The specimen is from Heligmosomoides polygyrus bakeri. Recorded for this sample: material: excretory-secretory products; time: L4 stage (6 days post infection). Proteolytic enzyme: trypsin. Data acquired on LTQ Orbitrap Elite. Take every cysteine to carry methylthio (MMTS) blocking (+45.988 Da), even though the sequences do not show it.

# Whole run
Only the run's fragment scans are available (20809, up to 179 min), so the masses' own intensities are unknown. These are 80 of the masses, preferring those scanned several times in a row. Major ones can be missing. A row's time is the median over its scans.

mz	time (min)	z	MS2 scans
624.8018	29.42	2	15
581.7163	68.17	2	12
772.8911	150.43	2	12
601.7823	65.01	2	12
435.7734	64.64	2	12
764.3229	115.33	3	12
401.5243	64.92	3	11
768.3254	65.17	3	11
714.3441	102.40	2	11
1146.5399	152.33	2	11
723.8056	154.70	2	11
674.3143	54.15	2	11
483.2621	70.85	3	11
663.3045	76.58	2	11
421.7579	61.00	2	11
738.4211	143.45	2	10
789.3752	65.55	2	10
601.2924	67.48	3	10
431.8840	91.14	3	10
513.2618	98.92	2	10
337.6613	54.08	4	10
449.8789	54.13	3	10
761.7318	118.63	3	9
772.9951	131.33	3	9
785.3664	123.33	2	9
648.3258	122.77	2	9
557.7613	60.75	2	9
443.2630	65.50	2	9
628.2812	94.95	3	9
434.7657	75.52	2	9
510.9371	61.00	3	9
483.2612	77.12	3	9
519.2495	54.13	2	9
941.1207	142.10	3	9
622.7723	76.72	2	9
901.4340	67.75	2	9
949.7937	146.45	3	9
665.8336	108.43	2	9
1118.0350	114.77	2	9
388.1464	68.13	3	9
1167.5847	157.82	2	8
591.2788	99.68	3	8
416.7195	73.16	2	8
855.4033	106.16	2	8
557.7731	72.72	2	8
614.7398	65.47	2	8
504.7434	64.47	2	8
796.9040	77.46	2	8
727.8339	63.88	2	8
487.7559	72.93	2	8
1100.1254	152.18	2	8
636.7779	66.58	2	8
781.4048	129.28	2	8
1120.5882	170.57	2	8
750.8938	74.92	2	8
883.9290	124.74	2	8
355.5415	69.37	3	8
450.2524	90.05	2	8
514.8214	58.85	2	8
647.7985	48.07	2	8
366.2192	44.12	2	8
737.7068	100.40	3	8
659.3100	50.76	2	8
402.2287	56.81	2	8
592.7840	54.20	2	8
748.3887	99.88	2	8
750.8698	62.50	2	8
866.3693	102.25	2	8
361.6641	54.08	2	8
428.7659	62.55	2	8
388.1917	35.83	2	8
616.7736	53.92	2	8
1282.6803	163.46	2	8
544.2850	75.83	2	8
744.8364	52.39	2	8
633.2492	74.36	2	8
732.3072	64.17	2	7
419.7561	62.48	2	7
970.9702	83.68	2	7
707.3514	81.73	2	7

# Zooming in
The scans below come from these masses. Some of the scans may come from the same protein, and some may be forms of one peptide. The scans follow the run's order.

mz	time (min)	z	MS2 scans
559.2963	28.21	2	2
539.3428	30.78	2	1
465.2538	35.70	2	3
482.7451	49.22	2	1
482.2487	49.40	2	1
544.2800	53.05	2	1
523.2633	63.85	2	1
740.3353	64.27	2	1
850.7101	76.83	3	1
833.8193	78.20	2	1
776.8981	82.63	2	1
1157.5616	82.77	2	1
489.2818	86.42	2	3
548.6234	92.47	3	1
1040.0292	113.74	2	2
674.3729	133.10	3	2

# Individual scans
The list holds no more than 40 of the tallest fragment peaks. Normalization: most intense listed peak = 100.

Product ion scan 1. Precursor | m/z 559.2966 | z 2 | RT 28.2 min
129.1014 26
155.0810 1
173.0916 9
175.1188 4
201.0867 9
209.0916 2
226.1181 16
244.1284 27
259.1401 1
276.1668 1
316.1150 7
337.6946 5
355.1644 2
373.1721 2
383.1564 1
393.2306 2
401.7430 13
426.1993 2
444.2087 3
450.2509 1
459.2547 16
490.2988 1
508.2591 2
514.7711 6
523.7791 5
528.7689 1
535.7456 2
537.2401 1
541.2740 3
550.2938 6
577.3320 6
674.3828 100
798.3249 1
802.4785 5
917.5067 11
Possible sequences:
1) AEDKPSTITR [confident, 99%]
Protein: FABP domain-containing protein (HPBE_LOCUS22196, A0A3P8BXV7)
Identified fragments:
129.1014 26 unassigned
155.0810 1 unassigned
173.0916 9 a2
175.1188 4 y1
201.0867 9 b2
209.0916 2 unassigned
226.1181 16 unassigned
244.1284 27 int DK
259.1401 1 y2-NH3
276.1668 1 y2
316.1150 7 b3
337.6946 5 y6 2+
355.1644 2 int EDK-H2O
373.1721 2 int EDK
383.1564 1 unassigned
393.2306 2 y7-NH3 2+
401.7430 13 y7 2+
426.1993 2 b4-H2O
444.2087 3 b4
450.2509 1 y8-H2O 2+
459.2547 16 y8 2+
490.2988 1 y4
508.2591 2 unassigned
514.7711 6 y9-H2O 2+
523.7791 5 y9 2+
528.7689 1 unassigned
535.7456 2 unassigned
537.2401 1 unassigned
541.2740 3 unassigned
550.2938 6 parent-H2O 2+
577.3320 6 y5
674.3828 100 y6
798.3249 1 unassigned
802.4785 5 y7
917.5067 11 y8

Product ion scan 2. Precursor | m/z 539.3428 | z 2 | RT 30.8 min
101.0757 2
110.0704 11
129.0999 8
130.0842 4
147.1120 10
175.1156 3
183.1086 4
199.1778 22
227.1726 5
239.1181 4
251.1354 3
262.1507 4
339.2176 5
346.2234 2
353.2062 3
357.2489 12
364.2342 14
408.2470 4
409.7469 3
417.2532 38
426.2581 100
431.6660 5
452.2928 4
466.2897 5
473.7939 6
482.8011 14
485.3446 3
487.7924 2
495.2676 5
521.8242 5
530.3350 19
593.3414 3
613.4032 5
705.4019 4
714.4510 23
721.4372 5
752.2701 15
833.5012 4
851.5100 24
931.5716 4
Possible sequences:
1) LIHTQKPIK [confident, 99%]
Protein: FABP domain-containing protein (HPBE_LOCUS22196, A0A3P8BXV7)
Identified fragments:
101.0757 2 unassigned
110.0704 11 immonium H
129.0999 8 unassigned
130.0842 4 y1-NH3
147.1120 10 y1
175.1156 3 unassigned
183.1086 4 unassigned
199.1778 22 a2
227.1726 5 b2
239.1181 4 unassigned
251.1354 3 unassigned
262.1507 4 unassigned
339.2176 5 unassigned
346.2234 2 b3-H2O
353.2062 3 unassigned
357.2489 12 y3
364.2342 14 b3
408.2470 4 unassigned
409.7469 3 b7 2+
417.2532 38 y7-H2O 2+
426.2581 100 y7 2+
431.6660 5 unassigned
452.2928 4 unassigned
466.2897 5 b8 2+
473.7939 6 y8-H2O 2+
482.8011 14 y8 2+
485.3446 3 y4
487.7924 2 unassigned
495.2676 5 int HTQK
521.8242 5 unassigned
530.3350 19 parent-H2O 2+
593.3414 3 b5
613.4032 5 y5
705.4019 4 unassigned
714.4510 23 y6
721.4372 5 b6
752.2701 15 unassigned
833.5012 4 y7-H2O
851.5100 24 y7
931.5716 4 b8

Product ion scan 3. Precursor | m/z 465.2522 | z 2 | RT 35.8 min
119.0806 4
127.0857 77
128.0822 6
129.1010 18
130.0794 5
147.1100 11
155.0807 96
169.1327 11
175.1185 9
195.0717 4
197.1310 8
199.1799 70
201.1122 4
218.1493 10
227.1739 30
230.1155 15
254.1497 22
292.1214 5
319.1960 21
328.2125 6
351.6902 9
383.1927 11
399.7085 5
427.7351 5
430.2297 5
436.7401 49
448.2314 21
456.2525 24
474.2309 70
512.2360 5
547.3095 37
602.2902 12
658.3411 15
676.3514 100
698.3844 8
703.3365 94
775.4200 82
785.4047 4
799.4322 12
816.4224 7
Possible sequences:
1) GPVEVETAK [confident, 99%]
Protein: Secreted protein (HPBE_LOCUS25319, A0A183GRK2)
Identified fragments:
119.0806 4 unassigned
127.0857 77 a2
128.0822 6 unassigned
129.1010 18 y1-H2O
130.0794 5 unassigned
147.1100 11 y1
155.0807 96 b2
169.1327 11 unassigned
175.1185 9 unassigned
195.0717 4 unassigned
197.1310 8 unassigned
199.1799 70 unassigned
201.1122 4 unassigned
218.1493 10 y2
227.1739 30 unassigned
230.1155 15 unassigned
254.1497 22 b3
292.1214 5 unassigned
319.1960 21 y3
328.2125 6 unassigned
351.6902 9 unassigned
383.1927 11 b4
399.7085 5 unassigned
427.7351 5 y8-H2O 2+
430.2297 5 y4-H2O
436.7401 49 y8 2+
448.2314 21 unassigned
456.2525 24 unassigned
474.2309 70 unassigned
512.2360 5 unassigned
547.3095 37 y5
602.2902 12 unassigned
658.3411 15 y6-H2O
676.3514 100 y6
698.3844 8 unassigned
703.3365 94 unassigned
775.4200 82 y7
785.4047 4 unassigned
799.4322 12 unassigned
816.4224 7 unassigned

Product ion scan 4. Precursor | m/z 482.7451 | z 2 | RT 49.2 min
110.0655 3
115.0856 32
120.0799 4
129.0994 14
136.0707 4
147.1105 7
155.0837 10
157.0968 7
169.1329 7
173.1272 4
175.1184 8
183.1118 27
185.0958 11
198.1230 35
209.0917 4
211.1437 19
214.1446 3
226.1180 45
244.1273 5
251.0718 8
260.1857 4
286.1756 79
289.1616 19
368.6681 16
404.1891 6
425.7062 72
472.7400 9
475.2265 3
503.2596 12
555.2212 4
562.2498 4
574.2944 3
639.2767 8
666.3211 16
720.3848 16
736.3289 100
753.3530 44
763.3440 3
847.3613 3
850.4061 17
Possible sequences:
1) LPSYVDNR selected as M+1 [probable, 90%]
Protein: Deoxyribonuclease II (HPBE_LOCUS6984, A0A183FJ39)
Identified fragments:
110.0655 3 unassigned
115.0856 32 unassigned
120.0799 4 unassigned
129.0994 14 unassigned
136.0707 4 unassigned
147.1105 7 unassigned
155.0837 10 unassigned
157.0968 7 unassigned
169.1329 7 unassigned
173.1272 4 unassigned
175.1184 8 y1
183.1118 27 unassigned
185.0958 11 unassigned
198.1230 35 unassigned
209.0917 4 unassigned
211.1437 19 b2
214.1446 3 unassigned
226.1180 45 unassigned
244.1273 5 unassigned
251.0718 8 unassigned
260.1857 4 unassigned
286.1756 79 unassigned
289.1616 19 y2
368.6681 16 y6-NH3 2+
404.1891 6 y3
425.7062 72 y7 2+
472.7400 9 unassigned
475.2265 3 unassigned
503.2596 12 y4
555.2212 4 unassigned
562.2498 4 int PSYVD
574.2944 3 unassigned
639.2767 8 unassigned
666.3211 16 y5
720.3848 16 unassigned
736.3289 100 y6-NH3
753.3530 44 y6
763.3440 3 unassigned
847.3613 3 unassigned
850.4061 17 y7

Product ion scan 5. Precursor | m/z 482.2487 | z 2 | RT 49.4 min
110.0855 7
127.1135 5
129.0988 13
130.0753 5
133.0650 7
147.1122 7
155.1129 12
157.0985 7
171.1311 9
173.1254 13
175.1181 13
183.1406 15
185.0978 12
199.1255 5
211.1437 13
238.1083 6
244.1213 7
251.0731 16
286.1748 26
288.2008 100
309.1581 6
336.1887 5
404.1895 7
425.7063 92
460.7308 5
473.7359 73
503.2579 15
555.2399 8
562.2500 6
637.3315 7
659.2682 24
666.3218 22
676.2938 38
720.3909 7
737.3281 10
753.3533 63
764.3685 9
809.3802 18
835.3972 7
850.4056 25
Possible sequences:
1) LPSYVDNR [confident, 99%]
Protein: Deoxyribonuclease II (HPBE_LOCUS6984, A0A183FJ39)
Identified fragments:
110.0855 7 unassigned
127.1135 5 unassigned
129.0988 13 unassigned
130.0753 5 unassigned
133.0650 7 unassigned
147.1122 7 unassigned
155.1129 12 unassigned
157.0985 7 unassigned
171.1311 9 unassigned
173.1254 13 unassigned
175.1181 13 y1
183.1406 15 unassigned
185.0978 12 unassigned
199.1255 5 unassigned
211.1437 13 b2
238.1083 6 unassigned
244.1213 7 unassigned
251.0731 16 unassigned
286.1748 26 unassigned
288.2008 100 unassigned
309.1581 6 unassigned
336.1887 5 unassigned
404.1895 7 y3
425.7063 92 y7 2+
460.7308 5 unassigned
473.7359 73 parent-NH3 2+
503.2579 15 y4
555.2399 8 unassigned
562.2500 6 int PSYVD
637.3315 7 unassigned
659.2682 24 unassigned
666.3218 22 y5
676.2938 38 int PSYVDN
720.3909 7 unassigned
737.3281 10 unassigned
753.3533 63 y6
764.3685 9 unassigned
809.3802 18 unassigned
835.3972 7 unassigned
850.4056 25 y7

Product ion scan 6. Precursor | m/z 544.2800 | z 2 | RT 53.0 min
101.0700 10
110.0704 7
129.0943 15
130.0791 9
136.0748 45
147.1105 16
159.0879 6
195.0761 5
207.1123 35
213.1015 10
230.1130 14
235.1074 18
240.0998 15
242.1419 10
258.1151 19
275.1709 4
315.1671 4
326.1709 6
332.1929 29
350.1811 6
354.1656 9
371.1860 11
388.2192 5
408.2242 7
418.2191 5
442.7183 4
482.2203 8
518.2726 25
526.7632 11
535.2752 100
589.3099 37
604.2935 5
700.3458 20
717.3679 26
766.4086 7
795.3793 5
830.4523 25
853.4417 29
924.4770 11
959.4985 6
Possible sequences:
1) QEIQAWGQK [confident, 99%]
Protein: DUF148 domain-containing protein (HPBE_LOCUS15154, A0A183G1Q6)
Identified fragments:
101.0700 10 a1
110.0704 7 unassigned
129.0943 15 unassigned
130.0791 9 unassigned
136.0748 45 unassigned
147.1105 16 y1
159.0879 6 unassigned
195.0761 5 unassigned
207.1123 35 unassigned
213.1015 10 unassigned
230.1130 14 a2
235.1074 18 unassigned
240.0998 15 b2-H2O
242.1419 10 unassigned
258.1151 19 unassigned
275.1709 4 y2
315.1671 4 y3-NH3
326.1709 6 unassigned
332.1929 29 y3
350.1811 6 unassigned
354.1656 9 b3-NH3
371.1860 11 unassigned
388.2192 5 unassigned
408.2242 7 unassigned
418.2191 5 unassigned
442.7183 4 unassigned
482.2203 8 b4-NH3
518.2726 25 y4
526.7632 11 unassigned
535.2752 100 parent-H2O 2+
589.3099 37 y5
604.2935 5 unassigned
700.3458 20 y6-NH3
717.3679 26 y6
766.4086 7 unassigned
795.3793 5 b7-H2O
830.4523 25 y7
853.4417 29 unassigned
924.4770 11 unassigned
959.4985 6 y8

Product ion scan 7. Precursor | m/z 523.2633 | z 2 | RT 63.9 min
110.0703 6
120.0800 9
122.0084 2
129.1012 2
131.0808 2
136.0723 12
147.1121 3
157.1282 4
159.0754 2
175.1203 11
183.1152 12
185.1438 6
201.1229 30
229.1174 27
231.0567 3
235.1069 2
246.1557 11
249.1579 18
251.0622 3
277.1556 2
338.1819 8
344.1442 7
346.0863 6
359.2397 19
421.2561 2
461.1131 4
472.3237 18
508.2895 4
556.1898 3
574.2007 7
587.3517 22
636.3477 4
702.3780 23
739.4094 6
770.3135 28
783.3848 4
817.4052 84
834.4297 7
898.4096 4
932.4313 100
Possible sequences:
1) LDDDDIIAR [confident, 99%]
Protein: Secreted protein (HPBE_LOCUS25319, A0A183GRK2)
Identified fragments:
110.0703 6 unassigned
120.0800 9 unassigned
122.0084 2 unassigned
129.1012 2 unassigned
131.0808 2 unassigned
136.0723 12 unassigned
147.1121 3 unassigned
157.1282 4 unassigned
159.0754 2 unassigned
175.1203 11 y1
183.1152 12 unassigned
185.1438 6 unassigned
201.1229 30 a2
229.1174 27 b2
231.0567 3 unassigned
235.1069 2 unassigned
246.1557 11 y2
249.1579 18 unassigned
251.0622 3 unassigned
277.1556 2 unassigned
338.1819 8 unassigned
344.1442 7 b3
346.0863 6 int DDD
359.2397 19 y3
421.2561 2 unassigned
461.1131 4 int DDDD
472.3237 18 y4
508.2895 4 unassigned
556.1898 3 b5-H2O
574.2007 7 b5
587.3517 22 y5
636.3477 4 unassigned
702.3780 23 y6
739.4094 6 unassigned
770.3135 28 unassigned
783.3848 4 unassigned
817.4052 84 y7
834.4297 7 unassigned
898.4096 4 unassigned
932.4313 100 y8

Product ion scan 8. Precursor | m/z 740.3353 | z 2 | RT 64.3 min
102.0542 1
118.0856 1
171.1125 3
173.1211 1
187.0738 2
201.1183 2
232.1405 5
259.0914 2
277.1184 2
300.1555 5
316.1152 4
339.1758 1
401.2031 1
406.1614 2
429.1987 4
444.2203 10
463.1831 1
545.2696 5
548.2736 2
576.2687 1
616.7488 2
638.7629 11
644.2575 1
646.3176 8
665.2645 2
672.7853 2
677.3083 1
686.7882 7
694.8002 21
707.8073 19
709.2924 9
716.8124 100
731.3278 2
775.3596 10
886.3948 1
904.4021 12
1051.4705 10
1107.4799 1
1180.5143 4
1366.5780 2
Possible sequences:
1) LGEEFEETTPDGR [confident, 99%]
Protein: FABP domain-containing protein (HPBE_LOCUS22196, A0A3P8BXV7)
Identified fragments:
102.0542 1 immonium E
118.0856 1 unassigned
171.1125 3 b2
173.1211 1 unassigned
187.0738 2 unassigned
201.1183 2 unassigned
232.1405 5 y2
259.0914 2 unassigned
277.1184 2 unassigned
300.1555 5 b3
316.1152 4 int GEE
339.1758 1 unassigned
401.2031 1 a4
406.1614 2 int EEF
429.1987 4 b4
444.2203 10 y4
463.1831 1 int GEEF
545.2696 5 y5
548.2736 2 a5
576.2687 1 b5
616.7488 2 unassigned
638.7629 11 unassigned
644.2575 1 unassigned
646.3176 8 y6
665.2645 2 unassigned
672.7853 2 unassigned
677.3083 1 unassigned
686.7882 7 unassigned
694.8002 21 unassigned
707.8073 19 unassigned
709.2924 9 unassigned
716.8124 100 unassigned
731.3278 2 parent-H2O 2+
775.3596 10 y7
886.3948 1 y8-H2O
904.4021 12 y8
1051.4705 10 y9
1107.4799 1 unassigned
1180.5143 4 y10
1366.5780 2 y12

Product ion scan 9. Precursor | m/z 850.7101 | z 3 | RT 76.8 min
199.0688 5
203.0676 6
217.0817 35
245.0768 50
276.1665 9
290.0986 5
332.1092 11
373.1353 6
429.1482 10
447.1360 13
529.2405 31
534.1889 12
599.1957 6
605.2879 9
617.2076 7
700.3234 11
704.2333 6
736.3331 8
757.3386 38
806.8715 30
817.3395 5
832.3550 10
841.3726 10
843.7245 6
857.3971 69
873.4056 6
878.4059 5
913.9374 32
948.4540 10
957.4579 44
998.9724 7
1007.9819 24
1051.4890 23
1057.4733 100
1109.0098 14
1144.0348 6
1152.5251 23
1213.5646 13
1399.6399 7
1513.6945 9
Possible sequences:
1) DESDSTSLTVNGEGVPSHMAEETR selected as M+2 [confident, 99%]
Protein: Aha1_N domain-containing protein (HPBE_LOCUS21579, A0A183GGI3)
Identified fragments:
199.0688 5 unassigned
203.0676 6 int SD
217.0817 35 a2
245.0768 50 b2
276.1665 9 y2
290.0986 5 int SDS
332.1092 11 b3
373.1353 6 unassigned
429.1482 10 unassigned
447.1360 13 b4
529.2405 31 y9 2+
534.1889 12 unassigned
599.1957 6 unassigned
605.2879 9 y5
617.2076 7 b6-H2O
700.3234 11 y13 2+
704.2333 6 b7-H2O
736.3331 8 y6
757.3386 38 y14 2+
806.8715 30 y15 2+
817.3395 5 unassigned
832.3550 10 unassigned
841.3726 10 unassigned
843.7245 6 unassigned
857.3971 69 y16 2+
873.4056 6 unassigned
878.4059 5 unassigned
913.9374 32 y17 2+
948.4540 10 y18-H2O 2+
957.4579 44 y18 2+
998.9724 7 y19-H2O 2+
1007.9819 24 y19 2+
1051.4890 23 y20 2+
1057.4733 100 y9
1109.0098 14 y21 2+
1144.0348 6 unassigned
1152.5251 23 y22 2+
1213.5646 13 y11
1399.6399 7 y13
1513.6945 9 unassigned

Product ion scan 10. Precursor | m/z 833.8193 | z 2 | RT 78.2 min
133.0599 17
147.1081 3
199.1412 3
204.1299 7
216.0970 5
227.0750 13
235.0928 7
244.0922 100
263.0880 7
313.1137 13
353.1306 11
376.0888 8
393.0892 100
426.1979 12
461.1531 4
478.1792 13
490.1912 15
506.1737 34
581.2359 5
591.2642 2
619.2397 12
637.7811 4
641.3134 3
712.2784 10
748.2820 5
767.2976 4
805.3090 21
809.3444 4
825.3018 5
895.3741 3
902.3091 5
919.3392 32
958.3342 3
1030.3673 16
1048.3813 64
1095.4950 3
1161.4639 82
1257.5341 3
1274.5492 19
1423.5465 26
Possible sequences:
1) DQCIIENGEEHCGK [confident, 99%]
Protein: Cytochrome c oxidase copper chaperone (HPBE_LOCUS16234, A0A183G432)
Identified fragments:
133.0599 17 unassigned
147.1081 3 unassigned
199.1412 3 unassigned
204.1299 7 unassigned
216.0970 5 a2
227.0750 13 unassigned
235.0928 7 int CI-CO
244.0922 100 b2
263.0880 7 int CI
313.1137 13 unassigned
353.1306 11 y3
376.0888 8 unassigned
393.0892 100 b3
426.1979 12 unassigned
461.1531 4 unassigned
478.1792 13 a4
490.1912 15 y4
506.1737 34 b4
581.2359 5 y10 2+
591.2642 2 unassigned
619.2397 12 unassigned
637.7811 4 y11 2+
641.3134 3 unassigned
712.2784 10 y12 2+
748.2820 5 y6
767.2976 4 y13-H2O 2+
805.3090 21 unassigned
809.3444 4 unassigned
825.3018 5 parent-NH3 2+
895.3741 3 unassigned
902.3091 5 y8-NH3
919.3392 32 y8
958.3342 3 unassigned
1030.3673 16 y9-H2O
1048.3813 64 y9
1095.4950 3 unassigned
1161.4639 82 y10
1257.5341 3 y11-NH3
1274.5492 19 y11
1423.5465 26 y12

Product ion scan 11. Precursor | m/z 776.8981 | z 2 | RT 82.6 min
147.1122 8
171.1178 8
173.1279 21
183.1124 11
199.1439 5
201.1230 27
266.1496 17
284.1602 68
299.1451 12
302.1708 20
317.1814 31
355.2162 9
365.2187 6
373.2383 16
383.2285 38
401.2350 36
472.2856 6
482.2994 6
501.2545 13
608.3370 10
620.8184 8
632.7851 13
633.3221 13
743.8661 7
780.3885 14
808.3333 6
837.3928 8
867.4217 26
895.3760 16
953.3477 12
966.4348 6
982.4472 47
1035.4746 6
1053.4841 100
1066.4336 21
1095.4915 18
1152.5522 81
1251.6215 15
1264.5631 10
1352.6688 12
Possible sequences:
1) VTTVVADSGDFNSIK [confident, 99%]
Protein: Transaldolase (HPBE_LOCUS9806, A0A183FQ32)
Identified fragments:
147.1122 8 y1
171.1178 8 unassigned
173.1279 21 a2
183.1124 11 b2-H2O
199.1439 5 int VV
201.1230 27 b2
266.1496 17 unassigned
284.1602 68 b3-H2O
299.1451 12 unassigned
302.1708 20 b3
317.1814 31 unassigned
355.2162 9 unassigned
365.2187 6 unassigned
373.2383 16 unassigned
383.2285 38 b4-H2O
401.2350 36 b4
472.2856 6 unassigned
482.2994 6 b5-H2O
501.2545 13 unassigned
608.3370 10 y5
620.8184 8 unassigned
632.7851 13 unassigned
633.3221 13 unassigned
743.8661 7 unassigned
780.3885 14 y7
808.3333 6 unassigned
837.3928 8 unassigned
867.4217 26 y8
895.3760 16 unassigned
953.3477 12 unassigned
966.4348 6 unassigned
982.4472 47 y9
1035.4746 6 y10-H2O
1053.4841 100 y10
1066.4336 21 unassigned
1095.4915 18 unassigned
1152.5522 81 y11
1251.6215 15 y12
1264.5631 10 unassigned
1352.6688 12 y13

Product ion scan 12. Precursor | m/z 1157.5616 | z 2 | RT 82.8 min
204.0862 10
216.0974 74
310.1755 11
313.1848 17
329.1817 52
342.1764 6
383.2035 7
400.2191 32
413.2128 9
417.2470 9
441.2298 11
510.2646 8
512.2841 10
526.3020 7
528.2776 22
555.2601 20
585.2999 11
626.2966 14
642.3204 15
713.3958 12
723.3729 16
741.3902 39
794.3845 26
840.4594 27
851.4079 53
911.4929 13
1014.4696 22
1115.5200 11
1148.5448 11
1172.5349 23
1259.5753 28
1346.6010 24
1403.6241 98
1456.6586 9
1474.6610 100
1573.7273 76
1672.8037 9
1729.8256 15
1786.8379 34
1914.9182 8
Possible sequences:
1) SQIAQGGVVAGSSGTYGPAANMYK [confident, 99%]
Protein: Venom allergen/ancylostoma secreted protein-like 17 (G4XWY5)
Identified fragments:
204.0862 10 unassigned
216.0974 74 b2
310.1755 11 y2
313.1848 17 int QIA
329.1817 52 b3
342.1764 6 int QGGV
383.2035 7 unassigned
400.2191 32 b4
413.2128 9 unassigned
417.2470 9 unassigned
441.2298 11 unassigned
510.2646 8 b5-H2O
512.2841 10 unassigned
526.3020 7 unassigned
528.2776 22 b5
555.2601 20 y4
585.2999 11 b6
626.2966 14 y5
642.3204 15 b7
713.3958 12 a8
723.3729 16 b8-H2O
741.3902 39 b8
794.3845 26 y7
840.4594 27 b9
851.4079 53 y8
911.4929 13 b10
1014.4696 22 y9
1115.5200 11 y10
1148.5448 11 parent-H2O 2+
1172.5349 23 y11
1259.5753 28 y12
1346.6010 24 y13
1403.6241 98 y14
1456.6586 9 y15-H2O
1474.6610 100 y15
1573.7273 76 y16
1672.8037 9 y17
1729.8256 15 y18
1786.8379 34 y19
1914.9182 8 y20

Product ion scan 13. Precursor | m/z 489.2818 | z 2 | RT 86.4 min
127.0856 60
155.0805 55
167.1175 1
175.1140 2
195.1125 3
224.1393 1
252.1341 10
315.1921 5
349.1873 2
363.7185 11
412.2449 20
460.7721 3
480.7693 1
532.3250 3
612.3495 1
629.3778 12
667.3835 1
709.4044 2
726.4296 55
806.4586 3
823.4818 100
Possible sequences:
1) GPPPPPFLR [confident, 99%]
Protein: DUF148 domain-containing protein (HPBE_LOCUS15154, A0A183G1Q6)
Identified fragments:
127.0856 60 a2
155.0805 55 b2
167.1175 1 int PP-CO
175.1140 2 unassigned
195.1125 3 int PP
224.1393 1 a3
252.1341 10 b3
315.1921 5 y5 2+
349.1873 2 b4
363.7185 11 y6 2+
412.2449 20 y7 2+
460.7721 3 y8 2+
480.7693 1 parent-NH3 2+
532.3250 3 y4
612.3495 1 y5-NH3
629.3778 12 y5
667.3835 1 unassigned
709.4044 2 y6-NH3
726.4296 55 y6
806.4586 3 y7-NH3
823.4818 100 y7

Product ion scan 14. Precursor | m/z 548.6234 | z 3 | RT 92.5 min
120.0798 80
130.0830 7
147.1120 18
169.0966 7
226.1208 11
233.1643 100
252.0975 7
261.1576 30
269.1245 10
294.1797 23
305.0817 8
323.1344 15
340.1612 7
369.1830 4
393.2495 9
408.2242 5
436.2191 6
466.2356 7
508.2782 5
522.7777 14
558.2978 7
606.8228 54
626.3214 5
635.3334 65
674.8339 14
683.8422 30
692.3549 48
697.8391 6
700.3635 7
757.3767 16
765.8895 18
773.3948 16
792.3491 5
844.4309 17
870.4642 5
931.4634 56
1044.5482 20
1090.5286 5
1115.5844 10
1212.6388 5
Possible sequences:
1) LFNGPALSAHQDVFK [confident, 99%]
Protein: Fumarylacetoacetase (HPBE_LOCUS13719, A0A3P8DN73)
Identified fragments:
120.0798 80 immonium F
130.0830 7 unassigned
147.1120 18 y1
169.0966 7 int PA
226.1208 11 int GPA
233.1643 100 a2
252.0975 7 unassigned
261.1576 30 b2
269.1245 10 int NGP
294.1797 23 y2
305.0817 8 unassigned
323.1344 15 unassigned
340.1612 7 int NGPA
369.1830 4 unassigned
393.2495 9 y3
408.2242 5 unassigned
436.2191 6 unassigned
466.2356 7 y8 2+
508.2782 5 y4
522.7777 14 y9 2+
558.2978 7 y10 2+
606.8228 54 y11 2+
626.3214 5 unassigned
635.3334 65 y12 2+
674.8339 14 unassigned
683.8422 30 y13-NH3 2+
692.3549 48 y13 2+
697.8391 6 unassigned
700.3635 7 unassigned
757.3767 16 y14-NH3 2+
765.8895 18 y14 2+
773.3948 16 y6
792.3491 5 unassigned
844.4309 17 y7
870.4642 5 unassigned
931.4634 56 y8
1044.5482 20 y9
1090.5286 5 unassigned
1115.5844 10 y10
1212.6388 5 y11

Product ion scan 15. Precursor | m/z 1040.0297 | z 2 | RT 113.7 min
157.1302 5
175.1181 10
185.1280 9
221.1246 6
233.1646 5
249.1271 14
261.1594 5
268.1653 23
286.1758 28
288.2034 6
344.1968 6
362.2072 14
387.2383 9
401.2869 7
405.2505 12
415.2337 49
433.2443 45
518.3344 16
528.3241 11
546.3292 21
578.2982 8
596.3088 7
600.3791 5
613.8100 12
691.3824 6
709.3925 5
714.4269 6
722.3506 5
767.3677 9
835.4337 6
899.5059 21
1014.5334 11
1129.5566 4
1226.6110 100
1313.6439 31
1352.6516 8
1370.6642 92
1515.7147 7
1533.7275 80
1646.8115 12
Possible sequences:
1) ALTFIYGSPDDGQNAQLIR [confident, 99%]
Protein: Secreted protein (HPBE_LOCUS25319, A0A183GRK2)
Identified fragments:
157.1302 5 unassigned
175.1181 10 y1
185.1280 9 b2
221.1246 6 unassigned
233.1646 5 int FI-CO
249.1271 14 unassigned
261.1594 5 int FI
268.1653 23 b3-H2O
286.1758 28 b3
288.2034 6 y2
344.1968 6 int LTF-H2O
362.2072 14 int LTF
387.2383 9 unassigned
401.2869 7 y3
405.2505 12 a4
415.2337 49 b4-H2O
433.2443 45 b4
518.3344 16 a5
528.3241 11 unassigned
546.3292 21 b5
578.2982 8 unassigned
596.3088 7 unassigned
600.3791 5 y5
613.8100 12 y11 2+
691.3824 6 b6-H2O
709.3925 5 b6
714.4269 6 y6
722.3506 5 unassigned
767.3677 9 y14 2+
835.4337 6 b8-H2O
899.5059 21 y8
1014.5334 11 y9
1129.5566 4 y10
1226.6110 100 y11
1313.6439 31 y12
1352.6516 8 y13-H2O
1370.6642 92 y13
1515.7147 7 y14-H2O
1533.7275 80 y14
1646.8115 12 y15

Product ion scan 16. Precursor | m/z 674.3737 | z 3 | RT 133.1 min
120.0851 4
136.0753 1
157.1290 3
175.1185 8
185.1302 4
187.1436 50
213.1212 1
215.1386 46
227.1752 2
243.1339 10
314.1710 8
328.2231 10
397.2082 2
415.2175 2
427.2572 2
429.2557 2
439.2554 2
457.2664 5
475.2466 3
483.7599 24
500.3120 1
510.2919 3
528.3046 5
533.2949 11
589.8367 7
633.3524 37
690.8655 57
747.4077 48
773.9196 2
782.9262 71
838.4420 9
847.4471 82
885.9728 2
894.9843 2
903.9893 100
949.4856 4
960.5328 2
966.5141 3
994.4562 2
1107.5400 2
Possible sequences:
1) TLLEALDSIVPPQRPTDR [confident, 99%]
Protein: Elongation factor 1-alpha (HPBE_LOCUS22187, A0A183GHW9)
Identified fragments:
120.0851 4 unassigned
136.0753 1 unassigned
157.1290 3 unassigned
175.1185 8 y1
185.1302 4 int AL
187.1436 50 a2
213.1212 1 unassigned
215.1386 46 b2
227.1752 2 int LL
243.1339 10 int LE
314.1710 8 int LEA
328.2231 10 b3
397.2082 2 unassigned
415.2175 2 int DSIV
427.2572 2 int LLEA
429.2557 2 unassigned
439.2554 2 b4-H2O
457.2664 5 b4
475.2466 3 y8-NH3 2+
483.7599 24 y8 2+
500.3120 1 a5
510.2919 3 b5-H2O
528.3046 5 b5
533.2949 11 y9 2+
589.8367 7 y10 2+
633.3524 37 y11 2+
690.8655 57 y12 2+
747.4077 48 y13 2+
773.9196 2 y14-H2O 2+
782.9262 71 y14 2+
838.4420 9 y15-H2O 2+
847.4471 82 y15 2+
885.9728 2 unassigned
894.9843 2 y16-H2O 2+
903.9893 100 y16 2+
949.4856 4 y8-NH3
960.5328 2 y17 2+
966.5141 3 y8
994.4562 2 unassigned
1107.5400 2 unassigned

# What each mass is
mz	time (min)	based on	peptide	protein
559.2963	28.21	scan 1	AEDKPSTITR	FABP domain-containing protein (A0A3P8BXV7)
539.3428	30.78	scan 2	LIHTQKPIK	FABP domain-containing protein (A0A3P8BXV7)
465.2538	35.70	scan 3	GPVEVETAK	Secreted protein (A0A183GRK2)
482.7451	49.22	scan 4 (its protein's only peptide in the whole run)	LPSYVDNR selected as M+1	Deoxyribonuclease II (A0A183FJ39) (rests on one peptide)
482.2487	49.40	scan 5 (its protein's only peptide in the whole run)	LPSYVDNR	Deoxyribonuclease II (A0A183FJ39) (rests on one peptide)
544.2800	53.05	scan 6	QEIQAWGQK	DUF148 domain-containing protein (A0A183G1Q6)
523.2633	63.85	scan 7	LDDDDIIAR	Secreted protein (A0A183GRK2)
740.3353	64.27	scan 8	LGEEFEETTPDGR	FABP domain-containing protein (A0A3P8BXV7)
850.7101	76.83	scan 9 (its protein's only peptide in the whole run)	DESDSTSLTVNGEGVPSHMAEETR selected as M+2	Aha1_N domain-containing protein (A0A183GGI3) (rests on one peptide)
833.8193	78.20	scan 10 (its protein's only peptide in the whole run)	DQCIIENGEEHCGK	Cytochrome c oxidase copper chaperone (A0A183G432) (rests on one peptide)
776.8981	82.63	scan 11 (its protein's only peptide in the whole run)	VTTVVADSGDFNSIK	Transaldolase (A0A183FQ32) (rests on one peptide)
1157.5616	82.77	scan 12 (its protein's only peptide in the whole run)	SQIAQGGVVAGSSGTYGPAANMYK	Venom allergen/ancylostoma secreted protein-like 17 (G4XWY5) (rests on one peptide)
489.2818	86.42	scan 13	GPPPPPFLR	DUF148 domain-containing protein (A0A183G1Q6)
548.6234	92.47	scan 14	LFNGPALSAHQDVFK	Fumarylacetoacetase (A0A3P8DN73)
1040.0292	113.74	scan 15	ALTFIYGSPDDGQNAQLIR	Secreted protein (A0A183GRK2)
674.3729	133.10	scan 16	TLLEALDSIVPPQRPTDR	Elongation factor 1-alpha (A0A183GHW9)

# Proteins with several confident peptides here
- Scans 1, 2 and 8: 3 peptides of FABP domain-containing protein (HPBE_LOCUS22196, A0A3P8BXV7). These scans cover residues 65-77 and 90-108 of its 133 residues.
- Scans 3, 7 and 15: 3 peptides of Secreted protein (HPBE_LOCUS25319, A0A183GRK2). These scans cover residues 29-37, 54-62 and 87-105 of its 128 residues.
- Scans 6 and 13: 2 peptides of DUF148 domain-containing protein (HPBE_LOCUS15154, A0A183G1Q6). These scans cover residues 28-36 and 62-70 of its 146 residues.